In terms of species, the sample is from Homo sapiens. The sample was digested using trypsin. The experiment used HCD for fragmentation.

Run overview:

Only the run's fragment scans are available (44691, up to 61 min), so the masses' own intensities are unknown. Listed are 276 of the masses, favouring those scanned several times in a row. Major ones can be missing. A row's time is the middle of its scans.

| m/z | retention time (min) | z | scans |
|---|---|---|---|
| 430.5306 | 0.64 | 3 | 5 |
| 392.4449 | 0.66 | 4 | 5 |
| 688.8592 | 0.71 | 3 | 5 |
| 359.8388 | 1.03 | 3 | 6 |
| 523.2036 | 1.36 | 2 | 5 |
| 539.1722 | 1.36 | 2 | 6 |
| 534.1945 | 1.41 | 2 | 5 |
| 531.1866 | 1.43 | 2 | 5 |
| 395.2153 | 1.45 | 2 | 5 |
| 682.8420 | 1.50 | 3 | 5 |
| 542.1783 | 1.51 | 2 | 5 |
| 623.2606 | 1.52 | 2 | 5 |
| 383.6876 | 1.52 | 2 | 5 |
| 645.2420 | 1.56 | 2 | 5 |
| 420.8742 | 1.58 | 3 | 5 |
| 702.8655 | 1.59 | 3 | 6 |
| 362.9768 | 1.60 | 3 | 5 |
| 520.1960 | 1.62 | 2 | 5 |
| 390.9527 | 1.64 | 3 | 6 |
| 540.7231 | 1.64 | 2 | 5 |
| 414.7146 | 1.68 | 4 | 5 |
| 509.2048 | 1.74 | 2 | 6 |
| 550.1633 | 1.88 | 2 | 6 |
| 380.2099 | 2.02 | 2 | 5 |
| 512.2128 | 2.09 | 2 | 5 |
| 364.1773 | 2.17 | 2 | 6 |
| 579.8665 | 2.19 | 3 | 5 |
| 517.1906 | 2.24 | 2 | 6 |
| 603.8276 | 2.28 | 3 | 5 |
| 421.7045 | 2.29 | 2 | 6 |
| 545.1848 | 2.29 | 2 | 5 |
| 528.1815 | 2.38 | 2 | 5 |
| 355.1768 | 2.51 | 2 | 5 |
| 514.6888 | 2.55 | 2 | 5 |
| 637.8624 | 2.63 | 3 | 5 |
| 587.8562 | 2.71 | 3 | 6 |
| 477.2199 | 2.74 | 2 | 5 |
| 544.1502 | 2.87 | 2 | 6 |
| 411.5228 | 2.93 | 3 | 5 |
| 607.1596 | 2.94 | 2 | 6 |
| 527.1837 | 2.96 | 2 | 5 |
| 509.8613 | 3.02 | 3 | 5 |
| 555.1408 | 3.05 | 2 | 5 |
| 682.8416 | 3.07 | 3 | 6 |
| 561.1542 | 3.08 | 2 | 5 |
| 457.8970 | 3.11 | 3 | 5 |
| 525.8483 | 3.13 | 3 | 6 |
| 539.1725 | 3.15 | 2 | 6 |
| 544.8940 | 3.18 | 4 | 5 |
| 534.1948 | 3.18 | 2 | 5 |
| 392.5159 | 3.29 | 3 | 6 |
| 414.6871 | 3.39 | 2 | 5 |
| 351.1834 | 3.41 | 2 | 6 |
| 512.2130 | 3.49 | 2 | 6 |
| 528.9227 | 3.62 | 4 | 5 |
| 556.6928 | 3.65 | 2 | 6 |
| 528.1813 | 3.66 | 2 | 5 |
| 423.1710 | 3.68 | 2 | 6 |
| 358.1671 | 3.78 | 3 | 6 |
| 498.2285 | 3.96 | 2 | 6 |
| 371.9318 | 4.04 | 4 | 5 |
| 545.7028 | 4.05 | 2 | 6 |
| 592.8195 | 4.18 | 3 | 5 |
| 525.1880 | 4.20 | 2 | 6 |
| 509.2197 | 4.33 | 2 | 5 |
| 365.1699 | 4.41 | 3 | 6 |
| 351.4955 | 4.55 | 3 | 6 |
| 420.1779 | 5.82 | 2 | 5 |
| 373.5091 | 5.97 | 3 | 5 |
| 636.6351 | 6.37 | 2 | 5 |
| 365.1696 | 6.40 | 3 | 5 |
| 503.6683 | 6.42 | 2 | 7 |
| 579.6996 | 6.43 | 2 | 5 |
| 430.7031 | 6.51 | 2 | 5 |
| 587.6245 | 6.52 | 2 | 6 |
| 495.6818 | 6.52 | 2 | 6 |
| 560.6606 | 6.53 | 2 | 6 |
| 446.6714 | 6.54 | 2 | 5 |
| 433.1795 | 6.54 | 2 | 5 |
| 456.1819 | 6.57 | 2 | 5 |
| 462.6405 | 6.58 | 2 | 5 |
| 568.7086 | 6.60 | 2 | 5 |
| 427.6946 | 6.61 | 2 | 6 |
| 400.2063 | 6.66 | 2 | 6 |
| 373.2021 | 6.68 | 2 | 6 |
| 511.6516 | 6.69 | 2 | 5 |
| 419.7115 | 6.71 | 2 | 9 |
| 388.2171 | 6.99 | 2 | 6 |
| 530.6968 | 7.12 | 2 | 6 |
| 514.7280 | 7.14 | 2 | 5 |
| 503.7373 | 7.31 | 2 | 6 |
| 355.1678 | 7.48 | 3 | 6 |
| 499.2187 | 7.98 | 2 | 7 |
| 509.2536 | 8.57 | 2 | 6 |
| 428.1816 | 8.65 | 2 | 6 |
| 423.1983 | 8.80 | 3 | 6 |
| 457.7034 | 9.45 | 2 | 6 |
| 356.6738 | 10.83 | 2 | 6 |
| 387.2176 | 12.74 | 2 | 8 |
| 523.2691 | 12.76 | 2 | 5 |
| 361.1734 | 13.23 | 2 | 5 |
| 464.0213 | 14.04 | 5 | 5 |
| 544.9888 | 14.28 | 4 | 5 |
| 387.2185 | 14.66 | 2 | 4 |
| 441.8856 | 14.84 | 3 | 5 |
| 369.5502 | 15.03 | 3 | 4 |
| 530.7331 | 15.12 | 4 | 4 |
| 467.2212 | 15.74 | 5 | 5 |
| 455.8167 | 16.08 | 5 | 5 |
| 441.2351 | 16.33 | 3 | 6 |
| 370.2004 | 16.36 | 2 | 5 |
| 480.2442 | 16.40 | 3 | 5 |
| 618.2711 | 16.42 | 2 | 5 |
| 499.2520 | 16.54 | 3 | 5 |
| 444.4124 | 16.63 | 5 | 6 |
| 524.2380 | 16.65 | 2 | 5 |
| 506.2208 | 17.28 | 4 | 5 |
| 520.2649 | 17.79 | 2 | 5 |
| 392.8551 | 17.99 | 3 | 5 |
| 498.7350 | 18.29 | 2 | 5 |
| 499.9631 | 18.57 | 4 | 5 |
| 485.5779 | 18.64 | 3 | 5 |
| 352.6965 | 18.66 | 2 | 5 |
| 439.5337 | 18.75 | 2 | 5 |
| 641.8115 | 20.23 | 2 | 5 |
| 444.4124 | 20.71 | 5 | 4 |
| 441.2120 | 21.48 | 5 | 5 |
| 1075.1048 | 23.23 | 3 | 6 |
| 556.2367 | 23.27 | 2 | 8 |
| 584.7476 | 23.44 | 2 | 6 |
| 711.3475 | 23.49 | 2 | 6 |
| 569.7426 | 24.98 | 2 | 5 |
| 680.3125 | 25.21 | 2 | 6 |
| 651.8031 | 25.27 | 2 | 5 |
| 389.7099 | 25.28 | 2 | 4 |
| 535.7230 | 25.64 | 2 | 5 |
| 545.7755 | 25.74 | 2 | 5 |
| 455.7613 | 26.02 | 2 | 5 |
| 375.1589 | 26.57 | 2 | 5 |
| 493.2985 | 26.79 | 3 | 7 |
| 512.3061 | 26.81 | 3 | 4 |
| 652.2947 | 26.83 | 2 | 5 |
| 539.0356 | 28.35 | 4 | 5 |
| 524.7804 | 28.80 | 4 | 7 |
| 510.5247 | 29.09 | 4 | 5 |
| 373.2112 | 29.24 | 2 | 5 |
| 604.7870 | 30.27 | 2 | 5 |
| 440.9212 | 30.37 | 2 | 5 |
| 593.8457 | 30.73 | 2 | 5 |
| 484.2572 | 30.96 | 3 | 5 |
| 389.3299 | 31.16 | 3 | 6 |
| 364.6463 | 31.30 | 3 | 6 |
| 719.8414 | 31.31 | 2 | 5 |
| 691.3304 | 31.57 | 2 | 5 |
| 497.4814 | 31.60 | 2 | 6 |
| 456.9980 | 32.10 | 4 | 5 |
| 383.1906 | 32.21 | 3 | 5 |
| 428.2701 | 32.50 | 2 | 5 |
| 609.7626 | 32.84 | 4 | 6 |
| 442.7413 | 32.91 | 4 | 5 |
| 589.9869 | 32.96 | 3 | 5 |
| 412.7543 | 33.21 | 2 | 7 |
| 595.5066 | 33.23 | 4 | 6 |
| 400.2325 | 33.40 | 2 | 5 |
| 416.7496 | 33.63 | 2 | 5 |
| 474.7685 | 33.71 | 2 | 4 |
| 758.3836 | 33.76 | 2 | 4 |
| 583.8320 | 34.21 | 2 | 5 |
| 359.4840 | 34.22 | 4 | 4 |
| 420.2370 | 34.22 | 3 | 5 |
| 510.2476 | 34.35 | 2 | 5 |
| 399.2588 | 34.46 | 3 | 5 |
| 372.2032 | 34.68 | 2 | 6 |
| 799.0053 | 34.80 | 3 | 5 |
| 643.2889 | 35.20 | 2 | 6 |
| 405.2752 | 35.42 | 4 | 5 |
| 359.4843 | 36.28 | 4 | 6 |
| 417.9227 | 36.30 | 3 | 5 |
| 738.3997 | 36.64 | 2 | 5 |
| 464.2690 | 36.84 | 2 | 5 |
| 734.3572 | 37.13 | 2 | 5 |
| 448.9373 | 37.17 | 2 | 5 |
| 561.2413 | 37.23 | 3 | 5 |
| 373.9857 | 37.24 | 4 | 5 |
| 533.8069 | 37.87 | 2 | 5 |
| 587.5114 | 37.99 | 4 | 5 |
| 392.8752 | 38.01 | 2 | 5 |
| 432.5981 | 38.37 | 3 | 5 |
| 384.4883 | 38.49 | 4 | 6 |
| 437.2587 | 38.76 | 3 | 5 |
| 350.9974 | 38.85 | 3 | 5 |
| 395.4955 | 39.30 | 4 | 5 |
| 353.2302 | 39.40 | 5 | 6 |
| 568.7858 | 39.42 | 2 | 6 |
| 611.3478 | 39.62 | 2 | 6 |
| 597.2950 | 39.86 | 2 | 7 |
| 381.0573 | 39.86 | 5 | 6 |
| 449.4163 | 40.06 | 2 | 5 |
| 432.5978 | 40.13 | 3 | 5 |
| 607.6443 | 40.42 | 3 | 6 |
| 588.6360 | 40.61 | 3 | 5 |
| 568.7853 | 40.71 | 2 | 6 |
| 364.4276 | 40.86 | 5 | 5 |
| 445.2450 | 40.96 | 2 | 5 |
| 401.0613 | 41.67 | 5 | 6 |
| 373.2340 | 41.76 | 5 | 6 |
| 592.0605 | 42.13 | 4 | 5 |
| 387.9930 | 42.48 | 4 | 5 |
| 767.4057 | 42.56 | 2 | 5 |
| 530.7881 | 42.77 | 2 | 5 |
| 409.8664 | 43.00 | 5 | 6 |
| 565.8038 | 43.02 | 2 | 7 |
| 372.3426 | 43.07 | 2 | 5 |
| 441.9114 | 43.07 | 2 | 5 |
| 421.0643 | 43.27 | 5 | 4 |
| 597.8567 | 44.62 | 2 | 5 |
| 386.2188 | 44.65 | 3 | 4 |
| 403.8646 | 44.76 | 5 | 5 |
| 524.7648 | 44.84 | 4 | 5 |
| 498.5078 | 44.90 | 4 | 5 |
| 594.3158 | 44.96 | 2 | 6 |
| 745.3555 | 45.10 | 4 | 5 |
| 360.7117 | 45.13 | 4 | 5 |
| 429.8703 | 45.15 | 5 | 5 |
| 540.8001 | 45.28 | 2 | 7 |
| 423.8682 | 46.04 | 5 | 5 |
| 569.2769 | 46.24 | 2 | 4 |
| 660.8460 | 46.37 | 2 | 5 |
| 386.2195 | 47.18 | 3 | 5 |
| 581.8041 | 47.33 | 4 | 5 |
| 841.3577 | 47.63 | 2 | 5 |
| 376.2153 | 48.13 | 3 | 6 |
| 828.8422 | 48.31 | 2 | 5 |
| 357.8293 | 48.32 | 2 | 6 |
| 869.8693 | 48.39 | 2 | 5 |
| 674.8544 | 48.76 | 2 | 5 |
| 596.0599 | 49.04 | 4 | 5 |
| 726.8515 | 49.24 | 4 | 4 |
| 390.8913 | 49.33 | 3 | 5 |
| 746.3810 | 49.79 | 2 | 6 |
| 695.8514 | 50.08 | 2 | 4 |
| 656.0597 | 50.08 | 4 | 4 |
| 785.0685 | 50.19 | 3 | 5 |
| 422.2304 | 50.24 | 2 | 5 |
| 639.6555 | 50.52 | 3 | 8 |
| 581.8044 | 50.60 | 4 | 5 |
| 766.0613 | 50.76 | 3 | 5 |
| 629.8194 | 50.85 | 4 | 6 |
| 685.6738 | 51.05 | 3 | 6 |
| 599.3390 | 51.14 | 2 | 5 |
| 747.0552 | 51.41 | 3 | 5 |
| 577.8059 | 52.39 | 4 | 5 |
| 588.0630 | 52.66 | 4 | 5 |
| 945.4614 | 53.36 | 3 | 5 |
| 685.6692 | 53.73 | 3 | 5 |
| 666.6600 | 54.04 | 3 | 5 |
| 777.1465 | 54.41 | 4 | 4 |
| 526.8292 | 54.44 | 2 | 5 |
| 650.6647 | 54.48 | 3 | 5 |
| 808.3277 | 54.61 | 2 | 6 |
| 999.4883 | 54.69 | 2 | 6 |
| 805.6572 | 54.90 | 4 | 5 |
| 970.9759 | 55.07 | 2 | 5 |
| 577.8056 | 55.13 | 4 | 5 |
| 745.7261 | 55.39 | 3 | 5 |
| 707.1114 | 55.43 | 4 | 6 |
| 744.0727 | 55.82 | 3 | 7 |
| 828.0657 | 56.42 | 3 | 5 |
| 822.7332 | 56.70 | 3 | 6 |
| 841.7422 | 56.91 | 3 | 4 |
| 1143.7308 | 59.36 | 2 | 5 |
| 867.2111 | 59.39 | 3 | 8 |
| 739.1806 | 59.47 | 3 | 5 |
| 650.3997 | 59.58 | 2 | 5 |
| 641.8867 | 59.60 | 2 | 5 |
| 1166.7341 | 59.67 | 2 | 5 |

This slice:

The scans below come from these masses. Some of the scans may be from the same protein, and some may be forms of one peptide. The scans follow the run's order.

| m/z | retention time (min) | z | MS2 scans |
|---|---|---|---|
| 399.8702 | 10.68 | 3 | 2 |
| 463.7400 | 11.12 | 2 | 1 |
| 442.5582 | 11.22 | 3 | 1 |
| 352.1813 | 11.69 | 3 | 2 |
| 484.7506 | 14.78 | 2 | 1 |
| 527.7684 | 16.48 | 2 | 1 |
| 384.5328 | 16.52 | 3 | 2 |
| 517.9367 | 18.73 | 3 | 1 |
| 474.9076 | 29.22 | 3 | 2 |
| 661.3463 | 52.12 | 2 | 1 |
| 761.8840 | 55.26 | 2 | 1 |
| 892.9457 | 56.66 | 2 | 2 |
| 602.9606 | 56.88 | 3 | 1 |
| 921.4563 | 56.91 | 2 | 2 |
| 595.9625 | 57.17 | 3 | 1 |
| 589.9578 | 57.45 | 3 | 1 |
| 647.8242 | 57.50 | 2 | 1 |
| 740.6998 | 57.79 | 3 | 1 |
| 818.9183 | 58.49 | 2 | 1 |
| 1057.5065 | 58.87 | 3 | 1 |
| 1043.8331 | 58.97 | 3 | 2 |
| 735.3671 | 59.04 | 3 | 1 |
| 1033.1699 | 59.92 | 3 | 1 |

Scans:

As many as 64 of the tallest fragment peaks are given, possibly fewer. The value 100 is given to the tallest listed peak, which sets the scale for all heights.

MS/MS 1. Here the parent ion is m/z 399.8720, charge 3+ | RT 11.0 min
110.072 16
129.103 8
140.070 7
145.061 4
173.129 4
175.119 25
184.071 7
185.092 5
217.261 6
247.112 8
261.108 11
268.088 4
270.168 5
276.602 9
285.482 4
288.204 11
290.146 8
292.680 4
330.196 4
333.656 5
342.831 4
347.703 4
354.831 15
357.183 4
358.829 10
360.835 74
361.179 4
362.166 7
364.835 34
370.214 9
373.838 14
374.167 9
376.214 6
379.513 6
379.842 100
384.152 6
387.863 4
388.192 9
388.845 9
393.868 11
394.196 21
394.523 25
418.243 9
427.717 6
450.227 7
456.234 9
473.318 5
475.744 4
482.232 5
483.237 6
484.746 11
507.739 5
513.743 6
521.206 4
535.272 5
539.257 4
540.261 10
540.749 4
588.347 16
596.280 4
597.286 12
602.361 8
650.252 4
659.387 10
Ions assigned: y1 at 175.119, y2 at 290.146, y3 at 418.243, y5 at 588.347, y6 at 659.387, y6²⁺ at 330.196, y8²⁺ at 456.234, y9²⁺ at 484.746, y10²⁺ at 535.272, y10³⁺ at 357.183, y9-H2O²⁺ at 475.744, b4-H2O at 384.152, b5-H2O at 521.206, b5-H2O²⁺ at 261.108, b7-NH3 at 650.252, precursor-H2O³⁺ at 393.868, precursor-NH3³⁺ at 394.196, immonium H at 110.072
Peptide candidates:
* QTGDHAGIKDR (almost certain, 99%)
Protein: Stimulator of interferon genes protein (STING1, Q86WV6)

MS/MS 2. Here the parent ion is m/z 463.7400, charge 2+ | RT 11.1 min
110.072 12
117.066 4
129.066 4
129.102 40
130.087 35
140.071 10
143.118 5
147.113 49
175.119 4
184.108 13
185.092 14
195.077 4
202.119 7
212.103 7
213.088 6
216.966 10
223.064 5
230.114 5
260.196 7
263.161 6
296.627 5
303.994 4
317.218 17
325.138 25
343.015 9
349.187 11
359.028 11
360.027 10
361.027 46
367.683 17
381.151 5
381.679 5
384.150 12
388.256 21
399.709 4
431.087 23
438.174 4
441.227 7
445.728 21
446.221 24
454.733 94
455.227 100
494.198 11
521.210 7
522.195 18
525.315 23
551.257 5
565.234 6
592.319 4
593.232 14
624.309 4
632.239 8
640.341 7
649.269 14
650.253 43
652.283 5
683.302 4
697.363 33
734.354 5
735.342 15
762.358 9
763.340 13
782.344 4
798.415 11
Compared with scan 1, the neutral mass is about 271.13 Da lighter. Shifted by that mass, divided by the ion's charge: that scan's y3 to 147.113 (y1 here), y5 to 317.218 (y3 here), y6 to 388.256 (y4 here), y9²⁺ to 349.187 (y7²⁺ here), y10²⁺ to 399.709 (y8²⁺ here).
Ions assigned: y1 at 147.113, y2 at 260.196, y3 at 317.218, y4 at 388.256, y5 at 525.315, y5²⁺ at 263.161, y6 at 640.341, y7 at 697.363, y7²⁺ at 349.187, y8 at 798.415, y8²⁺ at 399.709, b2 at 230.114, y1-H2O at 129.102, y1-NH3 at 130.087, b2-H2O at 212.103, b2-NH3 at 213.088, b4-H2O at 384.150, b5-H2O at 521.210, b5-NH3 at 522.195, b6-NH3 at 593.232, b6-H2O²⁺ at 296.627, b7-H2O at 649.269, b7-NH3 at 650.253, b7-H2O²⁺ at 325.138, b8-H2O at 762.358, b8-NH3 at 763.340, b8-H2O²⁺ at 381.679, a2 at 202.119, precursor-H2O²⁺ at 454.733, precursor-NH3²⁺ at 455.227, internal AG at 129.066, internal GDHA at 381.151, immonium H at 110.072
Peptide candidates:
* QTGDHAGIK (almost certain, 99%)
Protein: Stimulator of interferon genes protein (STING1, Q86WV6)

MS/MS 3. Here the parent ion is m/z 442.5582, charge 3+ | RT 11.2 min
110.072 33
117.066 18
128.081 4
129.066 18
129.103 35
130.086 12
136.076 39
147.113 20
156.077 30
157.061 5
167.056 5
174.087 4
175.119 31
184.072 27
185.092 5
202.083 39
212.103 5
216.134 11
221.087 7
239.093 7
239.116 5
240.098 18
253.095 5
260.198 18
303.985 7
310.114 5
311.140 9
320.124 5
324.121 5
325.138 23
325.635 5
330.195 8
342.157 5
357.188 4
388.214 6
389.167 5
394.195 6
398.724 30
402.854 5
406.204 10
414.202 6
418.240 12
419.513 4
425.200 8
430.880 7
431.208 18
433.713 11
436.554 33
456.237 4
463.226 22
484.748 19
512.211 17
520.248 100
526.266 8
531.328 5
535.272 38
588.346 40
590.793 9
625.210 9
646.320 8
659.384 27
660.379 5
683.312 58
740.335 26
Relative to scan 1, the neutral mass is about 128.06 Da heavier. Shared peaks include that scan's y1, y3, y5, y6, y6²⁺, y8²⁺, y9²⁺ and y10²⁺.
Ions assigned: y1 at 175.119, y3 at 418.240, y4 at 531.328, y5 at 588.346, y6 at 659.384, y6²⁺ at 330.195, y7²⁺ at 398.724, y8²⁺ at 456.237, y9²⁺ at 484.748, y10²⁺ at 535.272, y10-H2O²⁺ at 526.266, y11-NH3²⁺ at 590.793, b2-H2O at 239.116, b2-NH3 at 240.098, b5-H2O at 512.211, b6-H2O²⁺ at 325.138, b8-H2O²⁺ at 389.167, precursor-H2O³⁺ at 436.554, internal GDH at 310.114, immonium H at 110.072
Peptide candidates:
* QQTGDHAGIKDR (almost certain, 99%)
Protein: Stimulator of interferon genes protein (STING1, Q86WV6)

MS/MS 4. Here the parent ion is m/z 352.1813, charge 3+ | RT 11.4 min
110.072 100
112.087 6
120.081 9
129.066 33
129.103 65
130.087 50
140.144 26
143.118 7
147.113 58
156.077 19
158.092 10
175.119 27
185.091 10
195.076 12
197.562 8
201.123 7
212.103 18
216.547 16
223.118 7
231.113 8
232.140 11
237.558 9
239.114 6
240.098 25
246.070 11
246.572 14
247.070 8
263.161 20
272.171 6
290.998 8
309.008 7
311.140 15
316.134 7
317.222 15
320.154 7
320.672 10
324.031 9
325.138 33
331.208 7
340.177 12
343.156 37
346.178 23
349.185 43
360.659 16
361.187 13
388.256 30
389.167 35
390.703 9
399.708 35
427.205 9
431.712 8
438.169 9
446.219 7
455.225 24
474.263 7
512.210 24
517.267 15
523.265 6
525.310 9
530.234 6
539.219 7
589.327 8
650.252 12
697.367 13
Relative to scan 2, the neutral mass is about 128.06 Da heavier. Recurring here: that scan's y1, y3, y4, y5, y5²⁺, y7, y7²⁺ and y8²⁺.
Ions assigned: y1 at 147.113, y3 at 317.222, y4 at 388.256, y5 at 525.310, y5²⁺ at 263.161, y6²⁺ at 320.672, y7 at 697.367, y7²⁺ at 349.185, y8²⁺ at 399.708, y1-H2O at 129.103, y1-NH3 at 130.087, y7-H2O²⁺ at 340.177, y8-H2O²⁺ at 390.703, y9-NH3²⁺ at 455.225, b2-H2O at 239.114, b2-NH3 at 240.098, b5-H2O at 512.210, b6-NH3 at 650.252, b6-H2O²⁺ at 325.138, b7-H2O²⁺ at 360.659, b8-H2O²⁺ at 389.167, precursor-H2O³⁺ at 346.178, internal AG at 129.066, immonium H at 110.072
Peptide candidates:
* QQTGDHAGIK (almost certain, 99%)
Protein: Stimulator of interferon genes protein (STING1, Q86WV6)

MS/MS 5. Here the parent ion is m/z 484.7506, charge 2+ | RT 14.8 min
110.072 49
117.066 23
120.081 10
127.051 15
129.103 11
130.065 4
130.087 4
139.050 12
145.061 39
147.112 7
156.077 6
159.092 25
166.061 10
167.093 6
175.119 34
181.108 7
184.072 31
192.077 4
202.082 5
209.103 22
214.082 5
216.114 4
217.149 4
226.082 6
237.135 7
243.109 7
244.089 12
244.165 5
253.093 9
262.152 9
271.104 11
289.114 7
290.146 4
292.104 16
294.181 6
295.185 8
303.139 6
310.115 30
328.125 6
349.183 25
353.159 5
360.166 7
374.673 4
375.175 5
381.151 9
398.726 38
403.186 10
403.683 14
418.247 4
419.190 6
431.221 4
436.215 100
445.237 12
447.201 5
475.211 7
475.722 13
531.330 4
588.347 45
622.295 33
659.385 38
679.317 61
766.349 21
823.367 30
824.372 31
Against scan 1, the neutral mass is about 229.11 Da lighter. The peaks in common include scan 1's y1, y2, y3, y5 and y6.
Ions assigned: y1 at 175.119, y2 at 290.146, y3 at 418.247, y4 at 531.330, y5 at 588.347, y6 at 659.385, y7²⁺ at 398.726, b3 at 310.115, b4 at 381.151, b3-H2O at 292.104, a2 at 145.061, a4 at 353.159, immonium H at 110.072
Peptide candidates:
* GDHAGIKDR (almost certain, 99%)
Protein: Stimulator of interferon genes protein (STING1, Q86WV6)

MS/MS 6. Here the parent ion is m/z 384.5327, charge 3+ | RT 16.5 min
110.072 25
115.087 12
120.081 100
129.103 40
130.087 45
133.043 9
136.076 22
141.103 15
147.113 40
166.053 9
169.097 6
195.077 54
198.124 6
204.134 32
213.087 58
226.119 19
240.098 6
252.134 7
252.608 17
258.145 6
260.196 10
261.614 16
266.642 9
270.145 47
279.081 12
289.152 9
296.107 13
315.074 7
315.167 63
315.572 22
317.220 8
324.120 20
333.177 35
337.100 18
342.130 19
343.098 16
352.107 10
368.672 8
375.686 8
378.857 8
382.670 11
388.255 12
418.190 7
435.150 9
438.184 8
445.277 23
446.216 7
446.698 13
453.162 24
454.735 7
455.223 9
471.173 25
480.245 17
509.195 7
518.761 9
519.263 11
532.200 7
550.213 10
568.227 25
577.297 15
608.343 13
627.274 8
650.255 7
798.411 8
Relative to scan 4, the neutral mass is about 97.05 Da heavier. The peaks in common include that scan's y1, y3 and y4.
Ions assigned: y1 at 147.113, y2 at 260.196, y3 at 317.220, y4 at 388.255, y8 at 798.411, b2 at 226.119, b4 at 455.223, b6 at 627.274, b7²⁺ at 382.670, b8²⁺ at 418.190, b9²⁺ at 446.698, y1-H2O at 129.103, y1-NH3 at 130.087, y9-H2O²⁺ at 454.735, y10-H2O²⁺ at 518.761, b9-NH3²⁺ at 438.184, a2 at 198.124, precursor-NH3³⁺ at 378.857, immonium H at 110.072, y10-H2O²⁺ iso1 at 519.263
Peptide candidates:
* PQQTGDHAGIK (almost certain, 99%)
Protein: Stimulator of interferon genes protein (STING1, Q86WV6)

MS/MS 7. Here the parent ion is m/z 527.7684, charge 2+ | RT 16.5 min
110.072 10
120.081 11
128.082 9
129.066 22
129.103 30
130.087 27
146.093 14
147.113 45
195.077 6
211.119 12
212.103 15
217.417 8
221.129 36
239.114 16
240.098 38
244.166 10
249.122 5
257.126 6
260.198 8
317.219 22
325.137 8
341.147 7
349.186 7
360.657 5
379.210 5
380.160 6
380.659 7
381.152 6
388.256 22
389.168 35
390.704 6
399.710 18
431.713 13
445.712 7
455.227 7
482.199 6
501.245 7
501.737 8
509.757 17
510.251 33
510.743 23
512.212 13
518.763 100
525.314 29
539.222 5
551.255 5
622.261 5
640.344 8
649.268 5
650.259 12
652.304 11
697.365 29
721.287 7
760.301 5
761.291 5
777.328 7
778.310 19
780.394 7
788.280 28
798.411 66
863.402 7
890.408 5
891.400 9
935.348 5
The same neutral mass as scan 4, at another charge, but 5 min later. The peaks in common include that scan's y1, y3, y4, y5, y7, y7²⁺ and y8²⁺.
Ions assigned: y1 at 147.113, y2 at 260.198, y3 at 317.219, y4 at 388.256, y5 at 525.314, y6 at 640.344, y7 at 697.365, y7²⁺ at 349.186, y8 at 798.411, y8²⁺ at 399.710, b2 at 257.126, y1-H2O at 129.103, y1-NH3 at 130.087, y8-H2O at 780.394, y8-H2O²⁺ at 390.704, y9-NH3²⁺ at 455.227, b2-H2O at 239.114, b2-NH3 at 240.098, b3-NH3 at 341.147, b5-H2O at 512.212, b6-H2O at 649.268, b6-NH3 at 650.259, b6-H2O²⁺ at 325.137, b7-NH3 at 721.287, b7-H2O²⁺ at 360.657, b8-H2O at 777.328, b8-NH3 at 778.310, b8-H2O²⁺ at 389.168, b9-H2O at 890.408, b9-NH3 at 891.400, b9-H2O²⁺ at 445.712, precursor-H2O²⁺ at 518.763, internal AG at 129.066, internal HAGI at 379.210, internal GDHA at 381.152, immonium H at 110.072
Peptide candidates:
* QQTGDHAGIK (almost certain, 99%)
Protein: Stimulator of interferon genes protein (STING1, Q86WV6)

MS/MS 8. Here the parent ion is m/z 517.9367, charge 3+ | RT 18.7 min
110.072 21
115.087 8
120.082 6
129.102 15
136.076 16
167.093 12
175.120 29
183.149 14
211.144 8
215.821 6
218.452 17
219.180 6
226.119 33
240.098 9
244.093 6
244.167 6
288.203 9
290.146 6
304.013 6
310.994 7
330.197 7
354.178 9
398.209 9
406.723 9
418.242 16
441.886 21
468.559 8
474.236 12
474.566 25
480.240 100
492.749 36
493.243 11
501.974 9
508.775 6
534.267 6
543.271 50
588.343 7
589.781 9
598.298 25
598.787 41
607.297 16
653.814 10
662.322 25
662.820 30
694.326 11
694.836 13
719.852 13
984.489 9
Against scan 3, the neutral mass is about 226.14 Da heavier. Recurring here: scan 3's y1, y3, y5 and y6²⁺.
Ions assigned: y1 at 175.120, y2 at 290.146, y3 at 418.242, y5 at 588.343, y6²⁺ at 330.197, y7²⁺ at 406.723, y9 at 984.489, y9²⁺ at 492.749, y10²⁺ at 543.271, y11²⁺ at 607.297, y13²⁺ at 719.852, y13³⁺ at 480.240, b2 at 211.144, y7-NH3²⁺ at 398.209, y10-H2O²⁺ at 534.267, y11-H2O²⁺ at 598.298, y11-NH3²⁺ at 598.787, y12-H2O²⁺ at 662.322, y12-NH3²⁺ at 662.820, a2 at 183.149, internal PQ at 226.119, internal PQQ at 354.178, immonium H at 110.072
Peptide candidates:
* LPQQTGDH[+15.9949]AGIKDR (highly likely, 90%)
Protein: Stimulator of interferon genes protein (STING1, Q86WV6)

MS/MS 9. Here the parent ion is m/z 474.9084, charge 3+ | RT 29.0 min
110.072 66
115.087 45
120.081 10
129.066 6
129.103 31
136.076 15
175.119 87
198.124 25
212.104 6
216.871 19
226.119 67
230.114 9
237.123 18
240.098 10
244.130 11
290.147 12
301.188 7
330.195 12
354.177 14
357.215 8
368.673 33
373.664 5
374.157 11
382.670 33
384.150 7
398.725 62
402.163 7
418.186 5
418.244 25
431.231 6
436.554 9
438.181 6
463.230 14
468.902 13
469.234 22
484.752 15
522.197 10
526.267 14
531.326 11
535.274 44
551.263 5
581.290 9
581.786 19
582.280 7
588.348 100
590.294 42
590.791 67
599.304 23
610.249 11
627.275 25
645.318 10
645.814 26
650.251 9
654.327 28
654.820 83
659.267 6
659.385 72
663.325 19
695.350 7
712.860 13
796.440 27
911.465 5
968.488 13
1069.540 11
Compared with scan 3, this peptide measures about 97.05 Da heavier. Recurring here: that scan's y3, y4, y5, y6, y6²⁺, y7²⁺, y9²⁺ and y10²⁺.
Ions assigned: y1 at 175.119, y2 at 290.147, y3 at 418.244, y4 at 531.326, y5 at 588.348, y6 at 659.385, y6²⁺ at 330.195, y7 at 796.440, y7²⁺ at 398.725, y8 at 911.465, y9 at 968.488, y9²⁺ at 484.752, y10 at 1069.540, y10²⁺ at 535.274, y11²⁺ at 599.304, b2 at 226.119, b3 at 354.177, b6 at 627.275, b7²⁺ at 382.670, b8²⁺ at 418.186, y10-H2O²⁺ at 526.267, y11-H2O²⁺ at 590.294, y11-NH3²⁺ at 590.791, y12-H2O²⁺ at 654.327, y12-NH3²⁺ at 654.820, b6-NH3 at 610.249, b7-H2O²⁺ at 373.664, b7-NH3²⁺ at 374.157, a2 at 198.124, precursor-H2O³⁺ at 468.902, precursor-NH3³⁺ at 469.234, internal AG at 129.066, internal QT-H2O at 212.104, internal QT at 230.114, internal KD at 244.130, internal IKD at 357.215, internal QTGD at 402.163, immonium H at 110.072
Peptide candidates:
* PQQTGDHAGIKDR (almost certain, 99%)
Protein: Stimulator of interferon genes protein (STING1, Q86WV6)

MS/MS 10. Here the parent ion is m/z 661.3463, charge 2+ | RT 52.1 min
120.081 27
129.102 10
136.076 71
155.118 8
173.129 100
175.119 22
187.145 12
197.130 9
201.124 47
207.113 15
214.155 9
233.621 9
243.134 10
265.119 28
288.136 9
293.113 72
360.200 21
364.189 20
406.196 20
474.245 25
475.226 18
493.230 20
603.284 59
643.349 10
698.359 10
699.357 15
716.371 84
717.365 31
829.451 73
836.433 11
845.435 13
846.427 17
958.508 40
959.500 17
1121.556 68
Ions assigned: y1 at 175.119, y3 at 360.200, y4 at 474.245, y5 at 603.284, y6 at 716.371, y7 at 829.451, y8 at 958.508, y9 at 1121.556, b2 at 201.124, b3 at 364.189, b4 at 493.230, y6-H2O at 698.359, b4-H2O at 475.226, a2 at 173.129, internal EL at 243.134, internal YE-CO at 265.119, internal YE at 293.113, internal IYE at 406.196, immonium Y at 136.076
Peptide candidates:
* SIYELLENGQR (almost certain, 99%)
Protein: Stimulator of interferon genes protein (STING1, Q86WV6)

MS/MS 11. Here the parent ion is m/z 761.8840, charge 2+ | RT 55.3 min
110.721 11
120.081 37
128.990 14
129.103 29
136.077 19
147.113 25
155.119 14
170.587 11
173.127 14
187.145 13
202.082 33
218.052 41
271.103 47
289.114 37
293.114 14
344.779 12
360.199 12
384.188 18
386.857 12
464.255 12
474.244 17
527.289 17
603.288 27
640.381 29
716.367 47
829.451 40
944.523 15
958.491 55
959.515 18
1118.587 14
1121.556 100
Compared with scan 10, this peptide measures about 201.08 Da heavier. Shared peaks include scan 10's y3, y4, y5, y6, y7, y8 and y9.
Ions assigned: y3 at 360.199, y4 at 474.244, y5 at 603.288, y6 at 716.367, y7 at 829.451, y8 at 958.491, y9 at 1121.556, b2 at 202.082, b3 at 289.114, b3-H2O at 271.103, b4-H2O at 384.188, internal YE at 293.114, immonium Y at 136.077
Peptide candidates:
* SNSIYELLENGQR (almost certain, 99%)
Protein: Stimulator of interferon genes protein (STING1, Q86WV6)

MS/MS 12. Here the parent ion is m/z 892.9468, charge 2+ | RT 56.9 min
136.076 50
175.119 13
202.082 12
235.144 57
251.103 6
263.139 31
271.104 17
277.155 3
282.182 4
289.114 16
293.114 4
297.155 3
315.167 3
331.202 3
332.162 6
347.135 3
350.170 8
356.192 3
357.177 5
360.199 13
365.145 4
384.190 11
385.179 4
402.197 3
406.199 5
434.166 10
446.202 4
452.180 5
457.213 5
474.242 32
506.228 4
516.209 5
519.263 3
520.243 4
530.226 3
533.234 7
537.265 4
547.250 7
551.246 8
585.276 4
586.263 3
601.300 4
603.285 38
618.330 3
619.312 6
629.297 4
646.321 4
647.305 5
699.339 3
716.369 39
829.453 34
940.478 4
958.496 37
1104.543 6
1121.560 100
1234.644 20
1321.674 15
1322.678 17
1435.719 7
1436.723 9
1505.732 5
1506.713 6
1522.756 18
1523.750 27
Relative to scan 11, the neutral mass is about 262.13 Da heavier. The peaks in common include that scan's y3, y4, y5, y6, y7, y8 and y9. Moved by the same mass: scan 11's b3 to 551.246 (b5 here).
Ions assigned: y1 at 175.119, y3 at 360.199, y4 at 474.242, y5 at 603.285, y6 at 716.369, y7 at 829.453, y8 at 958.496, y9 at 1121.560, y10 at 1234.644, y11 at 1321.674, y12 at 1435.719, y13 at 1522.756, b2 at 263.139, b3 at 350.170, b5 at 551.246, y4-NH3 at 457.213, y5-H2O at 585.276, y5-NH3 at 586.263, y6-NH3 at 699.339, y8-H2O at 940.478, y9-NH3 at 1104.543, y13-NH3 at 1505.732, b3-H2O at 332.162, b4-H2O at 446.202, b5-H2O at 533.234, b6-H2O at 646.321, b6-NH3 at 647.305, a2 at 235.144, internal SN at 202.082, internal YS at 251.103, internal SNS-H2O at 271.104, internal IY at 277.155, internal SNS at 289.114, internal YE at 293.114, internal NSI-H2O at 297.155, internal NSI at 315.167, internal YSN-H2O at 347.135, internal LEN at 357.177, internal YSN at 365.145, internal SNSI at 402.197, internal IYE at 406.199, internal YSNS at 452.180, immonium Y at 136.076, y11 iso1 at 1322.678, y12 iso1 at 1436.723, y13 iso1 at 1523.750
Peptide candidates:
* VYSNSIYELLENGQR (almost certain, 99%)
Protein: Stimulator of interferon genes protein (STING1, Q86WV6)

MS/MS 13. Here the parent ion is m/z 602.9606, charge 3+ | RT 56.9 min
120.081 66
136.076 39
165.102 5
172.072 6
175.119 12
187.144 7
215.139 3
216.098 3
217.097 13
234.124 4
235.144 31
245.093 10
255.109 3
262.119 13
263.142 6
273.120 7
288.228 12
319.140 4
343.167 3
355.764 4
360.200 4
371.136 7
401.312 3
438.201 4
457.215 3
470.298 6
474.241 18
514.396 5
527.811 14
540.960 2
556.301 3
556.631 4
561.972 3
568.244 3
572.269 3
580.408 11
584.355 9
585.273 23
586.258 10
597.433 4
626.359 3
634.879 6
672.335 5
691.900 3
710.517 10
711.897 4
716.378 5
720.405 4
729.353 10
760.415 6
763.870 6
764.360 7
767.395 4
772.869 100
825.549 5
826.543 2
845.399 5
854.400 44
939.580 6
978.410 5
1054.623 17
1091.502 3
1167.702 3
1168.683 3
Compared with scan 12, this peptide measures about 21.98 Da heavier. The peaks in common include that scan's b2, y1, y3 and y4.
Ions assigned: y1 at 175.119, y3 at 360.200, y4 at 474.241, y9²⁺ at 572.269, y11²⁺ at 672.335, y12²⁺ at 729.353, y13²⁺ at 772.869, y14²⁺ at 854.400, b2 at 263.142, b8 at 978.410, b9 at 1091.502, y4-NH3 at 457.215, y5-H2O at 585.273, y5-NH3 at 586.258, y13-H2O²⁺ at 763.870, y13-NH3²⁺ at 764.360, y14-H2O²⁺ at 845.399, a2 at 235.144, internal NG at 172.072, immonium Y at 136.076
Peptide candidates:
* VYSNSIYELLENGQR and a sodium ion in place of a proton (+21.982 Da), position not fixed by the fragments (highly likely, 90%)
Protein: Stimulator of interferon genes protein (STING1, Q86WV6)

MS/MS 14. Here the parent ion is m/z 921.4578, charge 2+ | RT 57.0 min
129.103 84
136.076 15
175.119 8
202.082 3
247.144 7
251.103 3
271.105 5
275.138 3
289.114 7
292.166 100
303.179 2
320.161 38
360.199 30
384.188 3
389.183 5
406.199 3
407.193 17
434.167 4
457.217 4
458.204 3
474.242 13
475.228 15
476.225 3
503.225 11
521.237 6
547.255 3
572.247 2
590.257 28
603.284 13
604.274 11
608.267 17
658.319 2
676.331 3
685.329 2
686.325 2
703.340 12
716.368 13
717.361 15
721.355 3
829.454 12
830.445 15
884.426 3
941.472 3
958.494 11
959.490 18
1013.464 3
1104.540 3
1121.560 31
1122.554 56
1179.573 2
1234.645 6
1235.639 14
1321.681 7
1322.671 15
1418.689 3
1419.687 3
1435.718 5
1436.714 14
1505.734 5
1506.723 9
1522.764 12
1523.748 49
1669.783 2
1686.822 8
Compared with scan 12, the neutral mass is about 57.02 Da heavier. The peaks in common include scan 12's y6, y7, y8, y9, y10, y11, y12 and y13. Shifted by that mass: scan 12's b2 to 320.161, b3 to 407.193, b5 to 608.267.
Ions assigned: y1 at 175.119, y2 at 303.179, y3 at 360.199, y4 at 474.242, y5 at 603.284, y6 at 716.368, y7 at 829.454, y8 at 958.494, y9 at 1121.560, y10 at 1234.645, y11 at 1321.681, y12 at 1435.718, y13 at 1522.764, b2 at 320.161, b3 at 407.193, b4 at 521.237, b5 at 608.267, b6 at 721.355, b8 at 1013.464, y4-NH3 at 457.217, y8-NH3 at 941.472, y9-NH3 at 1104.540, y12-NH3 at 1418.689, y13-NH3 at 1505.734, b3-H2O at 389.183, b4-H2O at 503.225, b5-H2O at 590.257, b6-H2O at 703.340, a1 at 129.103, a2 at 292.166, internal SN at 202.082, internal YS at 251.103, internal SNS-H2O at 271.105, internal SNS at 289.114, internal IYE at 406.199, immonium Y at 136.076, y12-NH3 iso1 at 1419.687
Peptide candidates:
* [+57.0215]-VYSNSIYELLENGQR (more likely than not, 70%)
Protein: Stimulator of interferon genes protein (STING1, Q86WV6), if the peptide is right

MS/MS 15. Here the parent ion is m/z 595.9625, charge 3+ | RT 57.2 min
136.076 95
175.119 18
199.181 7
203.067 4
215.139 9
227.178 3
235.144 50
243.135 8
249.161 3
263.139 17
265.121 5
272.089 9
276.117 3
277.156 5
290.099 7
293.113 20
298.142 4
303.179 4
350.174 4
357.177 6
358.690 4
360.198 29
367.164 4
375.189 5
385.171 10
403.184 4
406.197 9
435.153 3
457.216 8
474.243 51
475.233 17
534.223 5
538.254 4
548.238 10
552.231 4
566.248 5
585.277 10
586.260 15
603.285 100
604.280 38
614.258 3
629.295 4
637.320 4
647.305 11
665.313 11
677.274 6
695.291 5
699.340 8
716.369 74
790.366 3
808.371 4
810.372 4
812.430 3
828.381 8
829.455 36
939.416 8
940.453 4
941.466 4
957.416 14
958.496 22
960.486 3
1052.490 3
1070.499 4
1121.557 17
Against scan 12, this peptide measures about 0.99 Da heavier. Recurring here: that scan's y1, y3, y4, y5, y6, y7, y8 and y9. Shifted by that mass: that scan's b5 to 552.231.
Ions assigned: y1 at 175.119, y2 at 303.179, y3 at 360.198, y4 at 474.243, y5 at 603.285, y6 at 716.369, y6²⁺ at 358.690, y7 at 829.455, y8 at 958.496, y9 at 1121.557, b2 at 263.139, b3 at 350.174, b5 at 552.231, b6 at 665.313, b7 at 828.381, b8 at 957.416, b9 at 1070.499, y4-NH3 at 457.216, y5-H2O at 585.277, y5-NH3 at 586.260, y6-NH3 at 699.340, y7-NH3 at 812.430, y8-NH3 at 941.466, b5-H2O at 534.223, b6-H2O at 647.305, b7-H2O at 810.372, b8-H2O at 939.416, b9-H2O at 1052.490, a2 at 235.144, a6 at 637.320, internal LL-CO at 199.181, internal SN[+0.9840] at 203.067, internal EL-CO at 215.139, internal LL at 227.178, internal EL at 243.135, internal IY-CO at 249.161, internal YE-CO at 265.121, internal SN[+0.9840]S-H2O at 272.089, internal IY at 277.156, internal SN[+0.9840]S at 290.099, internal YE at 293.113, internal LEN at 357.177, internal SN[+0.9840]SI at 403.184, internal IYE at 406.197, immonium Y at 136.076
Peptide candidates:
* VYSN[+0.9840]SIYELLENGQR (highly likely, 95%)
Protein: Stimulator of interferon genes protein (STING1, Q86WV6)

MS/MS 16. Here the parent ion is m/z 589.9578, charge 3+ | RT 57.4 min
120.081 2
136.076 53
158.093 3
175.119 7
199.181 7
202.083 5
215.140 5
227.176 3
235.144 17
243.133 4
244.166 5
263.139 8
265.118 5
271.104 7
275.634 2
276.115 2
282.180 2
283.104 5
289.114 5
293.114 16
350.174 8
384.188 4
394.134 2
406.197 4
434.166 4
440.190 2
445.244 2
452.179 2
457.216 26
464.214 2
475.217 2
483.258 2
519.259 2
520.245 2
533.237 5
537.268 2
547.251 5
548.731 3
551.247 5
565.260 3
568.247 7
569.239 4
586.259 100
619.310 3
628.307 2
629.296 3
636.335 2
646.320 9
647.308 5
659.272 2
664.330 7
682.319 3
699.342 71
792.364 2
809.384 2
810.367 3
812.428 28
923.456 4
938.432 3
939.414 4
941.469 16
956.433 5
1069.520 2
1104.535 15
Ions assigned: y1 at 175.119, y4 at 457.216, y5 at 586.259, y6 at 699.342, y7 at 812.428, y8 at 941.469, y9 at 1104.535, b2 at 263.139, b3 at 350.174, b4 at 464.214, b5 at 551.247, b6 at 664.330, b8 at 956.433, b9 at 1069.520, y1-NH3 at 158.093, y4-NH3 at 440.190, y5-H2O at 568.247, y6-NH3 at 682.319, y8-H2O at 923.456, b5-H2O at 533.237, b6-H2O at 646.320, b6-NH3 at 647.308, b7-H2O at 809.384, b7-NH3 at 810.367, b8-H2O at 938.432, b8-NH3 at 939.414, a2 at 235.144, a6 at 636.335, internal LL-CO at 199.181, internal SN at 202.083, internal EL-CO at 215.140, internal LL at 227.176, internal EL at 243.133, internal YE-CO at 265.118, internal SNS-H2O at 271.104, internal NGQ[-17.0265] at 283.104, internal SNS at 289.114, internal YE at 293.114, internal IYE at 406.197, internal YSNS at 452.179, immonium Y at 136.076
Peptide candidates:
* VYSNSIYELLENGQ[-17.0265]R (about even, 40%)
* VYSNSIYELLEN[-17.0265]GQR (less likely, 35%)
Protein: Stimulator of interferon genes protein (STING1, Q86WV6), if the peptide is right

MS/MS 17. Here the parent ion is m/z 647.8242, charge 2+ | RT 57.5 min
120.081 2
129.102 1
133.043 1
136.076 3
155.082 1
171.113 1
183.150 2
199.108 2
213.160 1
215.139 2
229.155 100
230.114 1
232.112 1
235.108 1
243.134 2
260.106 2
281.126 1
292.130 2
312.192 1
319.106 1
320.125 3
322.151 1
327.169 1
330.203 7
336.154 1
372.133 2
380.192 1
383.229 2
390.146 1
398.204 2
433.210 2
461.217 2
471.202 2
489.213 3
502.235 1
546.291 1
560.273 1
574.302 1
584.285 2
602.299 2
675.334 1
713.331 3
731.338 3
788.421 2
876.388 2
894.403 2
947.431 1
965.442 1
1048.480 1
Ions assigned: y2 at 229.155, y3 at 330.203, b3 at 230.114, b4 at 390.146, b5 at 489.213, b6 at 602.299, b7 at 731.338, b8 at 894.403, b9 at 965.442, y3-H2O at 312.192, y4-H2O at 383.229, y5-H2O at 546.291, y6-H2O at 675.334, y7-H2O at 788.421, b4-H2O at 372.133, b5-H2O at 471.202, b6-H2O at 584.285, b7-H2O at 713.331, b8-H2O at 876.388, b9-H2O at 947.431, b10-H2O at 1048.480, a5 at 461.217, a6 at 574.302, internal TP-CO at 171.113, internal TP at 199.108, internal VL at 213.160, internal LE-CO at 215.139, internal C[+57.0215]V-CO at 232.112, internal YA at 235.108, internal LE at 243.134, internal C[+57.0215]V at 260.106, internal GTC[+57.0215] at 319.106, internal YAT at 336.154, internal YATP at 433.210, internal C[+57.0215]VLE at 502.235, immonium C(cam) at 133.043, immonium Y at 136.076
Peptide candidates:
* AGTC[+57.0215]VLEYATPL (almost certain, 99%)
Protein: Stimulator of interferon genes protein (STING1, Q86WV6)

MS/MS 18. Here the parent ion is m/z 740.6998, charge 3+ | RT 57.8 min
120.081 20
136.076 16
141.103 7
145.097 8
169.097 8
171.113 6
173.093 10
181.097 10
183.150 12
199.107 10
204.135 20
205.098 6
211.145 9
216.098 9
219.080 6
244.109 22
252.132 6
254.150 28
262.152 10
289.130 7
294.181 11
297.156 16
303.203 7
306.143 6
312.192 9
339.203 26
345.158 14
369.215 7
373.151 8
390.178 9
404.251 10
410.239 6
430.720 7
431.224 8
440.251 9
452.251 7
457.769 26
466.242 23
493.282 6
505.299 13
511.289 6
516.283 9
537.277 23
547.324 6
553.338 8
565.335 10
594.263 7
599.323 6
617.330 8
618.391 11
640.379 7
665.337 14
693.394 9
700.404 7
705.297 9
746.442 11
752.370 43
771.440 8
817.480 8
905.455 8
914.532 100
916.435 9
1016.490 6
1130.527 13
Ions assigned: y2 at 262.152, y4 at 466.242, y5 at 537.277, y6 at 665.337, y7 at 752.370, y10 at 1130.527, b2 at 173.093, b5 at 511.289, b3-H2O at 252.132, b5-H2O at 493.282, a2 at 145.097, internal TPL-H2O at 294.181, internal TPL at 312.192, internal PLQ at 339.203, internal TPLQ at 440.251, internal PLQTL at 553.338, internal PLQTLF at 700.404, immonium F at 120.081, immonium Y at 136.076
Peptide candidates:
* ATPLQTLFAM[+15.9949]SQYSQAGFSR (highly likely, 90%)
Protein: Stimulator of interferon genes protein (STING1, Q86WV6)

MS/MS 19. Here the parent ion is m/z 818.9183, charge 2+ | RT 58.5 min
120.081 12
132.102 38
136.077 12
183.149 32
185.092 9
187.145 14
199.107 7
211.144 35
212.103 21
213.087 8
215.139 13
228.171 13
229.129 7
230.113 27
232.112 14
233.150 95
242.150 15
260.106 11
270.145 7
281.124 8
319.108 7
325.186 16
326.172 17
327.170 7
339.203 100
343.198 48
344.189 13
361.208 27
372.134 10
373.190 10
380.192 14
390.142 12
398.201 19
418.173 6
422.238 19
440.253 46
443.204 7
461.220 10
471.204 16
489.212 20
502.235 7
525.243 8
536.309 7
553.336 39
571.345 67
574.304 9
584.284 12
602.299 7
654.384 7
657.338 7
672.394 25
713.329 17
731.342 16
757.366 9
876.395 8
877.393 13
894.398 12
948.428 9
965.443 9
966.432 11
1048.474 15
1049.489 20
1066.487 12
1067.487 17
Compared with scan 17, the neutral mass is about 342.19 Da heavier. The peaks in common include scan 17's b3, b4, b5, b6, b7, b8 and b9. Moved by the same mass: scan 17's y2 to 571.345 (y5 here), y3 to 672.394 (y6 here).
Ions assigned: y1 at 132.102, y2 at 233.150, y3 at 361.208, y5 at 571.345, y6 at 672.394, b3 at 230.113, b4 at 390.142, b5 at 489.212, b6 at 602.299, b7 at 731.342, b8 at 894.398, b9 at 965.443, b10 at 1066.487, y2-H2O at 215.139, y3-H2O at 343.198, y5-H2O at 553.336, y6-H2O at 654.384, b3-H2O at 212.103, b4-H2O at 372.134, b5-H2O at 471.204, b6-H2O at 584.284, b7-H2O at 713.329, b8-H2O at 876.395, b10-H2O at 1048.474, a5 at 461.220, a6 at 574.304, internal PL-CO at 183.149, internal TP at 199.107, internal PL at 211.144, internal C[+57.0215]V-CO at 232.112, internal LQ at 242.150, internal C[+57.0215]V at 260.106, internal ATP at 270.145, internal GTC[+57.0215] at 319.108, internal PLQ at 339.203, internal C[+57.0215]VL at 373.190, internal GTC[+57.0215]V at 418.173, internal TPLQ at 440.253, internal C[+57.0215]VLE at 502.235, immonium Y at 136.077
Peptide candidates:
* AGTC[+57.0215]VLEYATPLQTL (almost certain, 99%)
Protein: Stimulator of interferon genes protein (STING1, Q86WV6)

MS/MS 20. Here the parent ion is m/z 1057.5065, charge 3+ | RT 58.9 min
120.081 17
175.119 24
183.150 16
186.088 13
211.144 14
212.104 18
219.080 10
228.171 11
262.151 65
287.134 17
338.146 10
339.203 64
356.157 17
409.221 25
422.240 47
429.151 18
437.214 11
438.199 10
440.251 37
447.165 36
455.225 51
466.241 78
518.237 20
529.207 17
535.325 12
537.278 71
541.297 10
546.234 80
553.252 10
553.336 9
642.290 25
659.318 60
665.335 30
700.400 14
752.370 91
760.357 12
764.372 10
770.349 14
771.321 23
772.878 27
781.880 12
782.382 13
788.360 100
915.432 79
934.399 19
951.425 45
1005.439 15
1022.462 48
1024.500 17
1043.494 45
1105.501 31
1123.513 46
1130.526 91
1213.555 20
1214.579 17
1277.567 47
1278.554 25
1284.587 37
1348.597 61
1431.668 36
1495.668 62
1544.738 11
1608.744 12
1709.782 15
Against scan 18, this peptide measures about 950.42 Da heavier. Shared peaks include that scan's y2, y4, y5, y6, y7 and y10. Shifted by that mass: scan 18's b2 to 1123.513 (b10 here).
Ions assigned: y1 at 175.119, y2 at 262.151, y3 at 409.221, y4 at 466.241, y5 at 537.278, y6 at 665.335, y7 at 752.370, y8 at 915.432, y9 at 1043.494, y10 at 1130.526, y11 at 1277.567, y12 at 1348.597, y13 at 1495.668, y14 at 1608.744, y15 at 1709.782, y18²⁺ at 1024.500, b2 at 186.088, b3 at 287.134, b4 at 447.165, b5 at 546.234, b6 at 659.318, b7 at 788.360, b8 at 951.425, b9 at 1022.462, b10 at 1123.513, y11-CH4SO at 1213.555, y13-CH4SO at 1431.668, b4-H2O at 429.151, b7-H2O at 770.349, b10-H2O at 1105.501, b14-H2O at 1544.738, a5 at 518.237, internal PL-CO at 183.150, internal PL at 211.144, internal AM[+15.9949] at 219.080, internal PLQ at 339.203, internal TPLQ at 440.251, internal PLQTL at 553.336, internal PLQTLF at 700.400, immonium F at 120.081
Peptide candidates:
* [+57.0215]-AGTC[+57.0215]VLEYATPLQTLFAM[+15.9949]SQYSQAGFSR (about even, 60%)
Protein: Stimulator of interferon genes protein (STING1, Q86WV6), if the peptide is right

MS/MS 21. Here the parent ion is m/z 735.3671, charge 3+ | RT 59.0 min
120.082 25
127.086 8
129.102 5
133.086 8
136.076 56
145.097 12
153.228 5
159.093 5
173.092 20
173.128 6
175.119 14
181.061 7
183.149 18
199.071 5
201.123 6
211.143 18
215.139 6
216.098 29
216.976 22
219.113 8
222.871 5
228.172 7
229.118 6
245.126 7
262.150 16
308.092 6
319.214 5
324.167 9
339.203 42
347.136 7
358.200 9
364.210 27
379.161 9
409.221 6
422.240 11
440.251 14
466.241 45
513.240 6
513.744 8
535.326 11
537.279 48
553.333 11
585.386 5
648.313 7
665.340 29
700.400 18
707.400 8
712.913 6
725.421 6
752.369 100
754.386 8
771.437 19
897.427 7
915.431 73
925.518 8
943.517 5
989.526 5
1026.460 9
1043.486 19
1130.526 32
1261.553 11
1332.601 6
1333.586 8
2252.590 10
Relative to scan 18, the neutral mass is about 16.00 Da lighter. The peaks in common include that scan's b2, y2, y4, y5, y6, y7 and y10.
Ions assigned: y1 at 175.119, y2 at 262.150, y3 at 409.221, y4 at 466.241, y5 at 537.279, y6 at 665.340, y7 at 752.369, y8 at 915.431, y9 at 1043.486, y10 at 1130.526, y11 at 1261.553, y12 at 1332.601, b2 at 173.092, b7 at 725.421, b9 at 943.517, y2-NH3 at 245.126, y6-NH3 at 648.313, y6-H2O²⁺ at 324.167, y8-H2O at 897.427, y9-NH3 at 1026.460, y9-H2O²⁺ at 513.240, y9-NH3²⁺ at 513.744, b7-H2O at 707.400, b9-H2O at 925.518, a2 at 145.097, internal PL-CO at 183.149, internal PL at 211.143, internal TL at 215.139, internal SQ at 216.098, internal FA at 219.113, internal PLQ at 339.203, internal MSQ at 347.136, internal SQY at 379.161, internal TPLQ at 440.251, internal PLQTL at 553.333, internal PLQTLF at 700.400, immonium F at 120.082, immonium Y at 136.076
Peptide candidates:
* ATPLQTLFAMSQYSQAGFSR (almost certain, 99%)
Protein: Stimulator of interferon genes protein (STING1, Q86WV6)

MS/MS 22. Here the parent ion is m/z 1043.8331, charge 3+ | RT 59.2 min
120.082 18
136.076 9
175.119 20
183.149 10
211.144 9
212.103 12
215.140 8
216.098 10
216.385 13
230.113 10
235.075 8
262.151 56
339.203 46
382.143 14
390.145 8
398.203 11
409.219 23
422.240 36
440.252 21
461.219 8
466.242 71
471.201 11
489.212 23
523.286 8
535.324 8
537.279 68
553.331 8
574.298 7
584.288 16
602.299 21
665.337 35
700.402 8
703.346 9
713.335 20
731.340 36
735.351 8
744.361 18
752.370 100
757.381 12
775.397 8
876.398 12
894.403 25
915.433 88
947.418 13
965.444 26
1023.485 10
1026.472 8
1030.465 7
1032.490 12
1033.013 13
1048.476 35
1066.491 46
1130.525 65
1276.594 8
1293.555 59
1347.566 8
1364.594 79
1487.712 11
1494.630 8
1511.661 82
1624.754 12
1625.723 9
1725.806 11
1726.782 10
Against scan 21, the neutral mass is about 925.40 Da heavier. Shared peaks include that scan's y2, y3, y4, y5, y6, y7, y8 and y10.
Ions assigned: y1 at 175.119, y2 at 262.151, y3 at 409.219, y4 at 466.242, y5 at 537.279, y6 at 665.337, y7 at 752.370, y8 at 915.433, y10 at 1130.525, y11 at 1293.555, y12 at 1364.594, y13 at 1511.661, y14 at 1624.754, y15 at 1725.806, y18²⁺ at 1032.490, b3 at 230.113, b4 at 390.145, b5 at 489.212, b6 at 602.299, b7 at 731.340, b8 at 894.403, b9 at 965.444, b10 at 1066.491, y7-NH3 at 735.351, y9-NH3 at 1026.472, y12-NH3 at 1347.566, y13-NH3 at 1494.630, y18-H2O²⁺ at 1023.485, b3-H2O at 212.103, b5-H2O at 471.201, b6-H2O at 584.288, b7-H2O at 713.335, b8-H2O at 876.398, b10-H2O at 1048.476, b14-H2O at 1487.712, a5 at 461.219, a7 at 703.346, internal PL-CO at 183.149, internal PL at 211.144, internal TL at 215.140, internal SQ at 216.098, internal AM[+31.9898] at 235.075, internal PLQ at 339.203, internal FAM[+31.9898] at 382.143, internal TPLQ at 440.252, internal PLQTL at 553.331, internal PLQTLF at 700.402, immonium F at 120.082, immonium Y at 136.076
Peptide candidates:
* AGTC[+57.0215]VLEYATPLQTLFAM[+31.9898]SQYSQAGFSR (highly likely, 90%)
Protein: Stimulator of interferon genes protein (STING1, Q86WV6)

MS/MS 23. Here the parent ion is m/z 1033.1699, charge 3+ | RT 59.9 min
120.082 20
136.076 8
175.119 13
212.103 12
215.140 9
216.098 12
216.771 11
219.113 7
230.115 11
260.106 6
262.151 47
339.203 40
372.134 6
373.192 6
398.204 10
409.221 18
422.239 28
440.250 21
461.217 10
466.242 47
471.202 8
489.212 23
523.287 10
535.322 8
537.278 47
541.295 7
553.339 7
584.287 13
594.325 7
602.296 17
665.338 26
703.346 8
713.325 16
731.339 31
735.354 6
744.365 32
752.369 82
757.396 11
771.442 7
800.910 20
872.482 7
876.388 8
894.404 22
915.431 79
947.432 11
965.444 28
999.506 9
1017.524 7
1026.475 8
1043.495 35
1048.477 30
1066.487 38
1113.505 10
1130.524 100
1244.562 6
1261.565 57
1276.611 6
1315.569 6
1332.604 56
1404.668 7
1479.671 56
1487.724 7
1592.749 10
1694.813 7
Relative to scan 22, the neutral mass is about 31.99 Da lighter. Recurring here: scan 22's y2, y3, y4, y5, y6, y7, y8 and y10. Shifted by that mass: that scan's y11 to 1261.565, y12 to 1332.604, y13 to 1479.671, y14 to 1592.749.
Ions assigned: y1 at 175.119, y2 at 262.151, y3 at 409.221, y4 at 466.242, y5 at 537.278, y6 at 665.338, y7 at 752.369, y8 at 915.431, y9 at 1043.495, y10 at 1130.524, y11 at 1261.565, y12 at 1332.604, y13 at 1479.671, y14 at 1592.749, b3 at 230.115, b5 at 489.212, b6 at 602.296, b7 at 731.339, b8 at 894.404, b9 at 965.444, b10 at 1066.487, y9-NH3 at 1026.475, y10-NH3 at 1113.505, y12-NH3 at 1315.569, b3-H2O at 212.103, b4-H2O at 372.134, b5-H2O at 471.202, b6-H2O at 584.287, b7-H2O at 713.325, b8-H2O at 876.388, b9-H2O at 947.432, b10-H2O at 1048.477, b14-H2O at 1487.724, a5 at 461.217, a7 at 703.346, internal TL at 215.140, internal SQ at 216.098, internal FA at 219.113, internal C[+57.0215]V at 260.106, internal PLQ at 339.203, internal C[+57.0215]VL at 373.192, internal TPLQ at 440.250, internal PLQTL at 553.339, immonium F at 120.082, immonium Y at 136.076
Peptide candidates:
* AGTC[+57.0215]VLEYATPLQTLFAMSQYSQAGFSR (almost certain, 99%)
Protein: Stimulator of interferon genes protein (STING1, Q86WV6)

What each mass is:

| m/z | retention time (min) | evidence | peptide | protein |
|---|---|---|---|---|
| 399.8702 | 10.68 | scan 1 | QTGDHAGIKDR | STING1 |
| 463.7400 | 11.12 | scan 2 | QTGDHAGIK | STING1 |
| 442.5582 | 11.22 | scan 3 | QQTGDHAGIKDR | STING1 |
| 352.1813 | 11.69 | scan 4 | QQTGDHAGIK | STING1 |
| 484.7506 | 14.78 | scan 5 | GDHAGIKDR | STING1 |
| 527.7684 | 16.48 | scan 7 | QQTGDHAGIK | STING1 |
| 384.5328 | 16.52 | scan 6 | PQQTGDHAGIK | STING1 |
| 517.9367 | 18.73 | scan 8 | LPQQTGDH[+15.9949]AGIKDR | STING1 |
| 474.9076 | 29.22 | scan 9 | PQQTGDHAGIKDR | STING1 |
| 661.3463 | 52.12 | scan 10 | SIYELLENGQR | STING1 |
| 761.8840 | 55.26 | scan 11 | SNSIYELLENGQR | STING1 |
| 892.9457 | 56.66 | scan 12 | VYSNSIYELLENGQR | STING1 |
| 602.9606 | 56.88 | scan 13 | VYSNSIYELLENGQR plus a sodium ion in place of a proton (+21.982 Da), site not determined | STING1 |
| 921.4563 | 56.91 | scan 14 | [+57.0215]-VYSNSIYELLENGQR (uncertain) | STING1, if the peptide is right |
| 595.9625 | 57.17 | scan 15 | VYSN[+0.9840]SIYELLENGQR | STING1 |
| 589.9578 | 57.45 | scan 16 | VYSNSIYELLENGQ[-17.0265]R (only a guess) | STING1, if the peptide is right |
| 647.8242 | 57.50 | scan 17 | AGTC[+57.0215]VLEYATPL | STING1 |
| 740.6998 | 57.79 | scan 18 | ATPLQTLFAM[+15.9949]SQYSQAGFSR | STING1 |
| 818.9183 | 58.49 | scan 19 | AGTC[+57.0215]VLEYATPLQTL | STING1 |
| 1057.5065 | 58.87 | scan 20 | [+57.0215]-AGTC[+57.0215]VLEYATPLQTLFAM[+15.9949]SQYSQAGFSR (uncertain) | STING1, if the peptide is right |
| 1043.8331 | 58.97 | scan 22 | AGTC[+57.0215]VLEYATPLQTLFAM[+31.9898]SQYSQAGFSR | STING1 |
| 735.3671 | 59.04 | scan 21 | ATPLQTLFAMSQYSQAGFSR | STING1 |
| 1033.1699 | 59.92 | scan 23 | AGTC[+57.0215]VLEYATPLQTLFAMSQYSQAGFSR | STING1 |

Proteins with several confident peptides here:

- Scans 1, 2, 3, 4, 5, 6, 7, 8, 9, 10, 11, 12, 13, 15, 17, 18, 19, 21, 22 and 23: 15 peptides of Stimulator of interferon genes protein (STING1, Q86WV6). These scans cover residues 225-281 of its 379 residues. Scans 14, 16 and 20 may belong here too.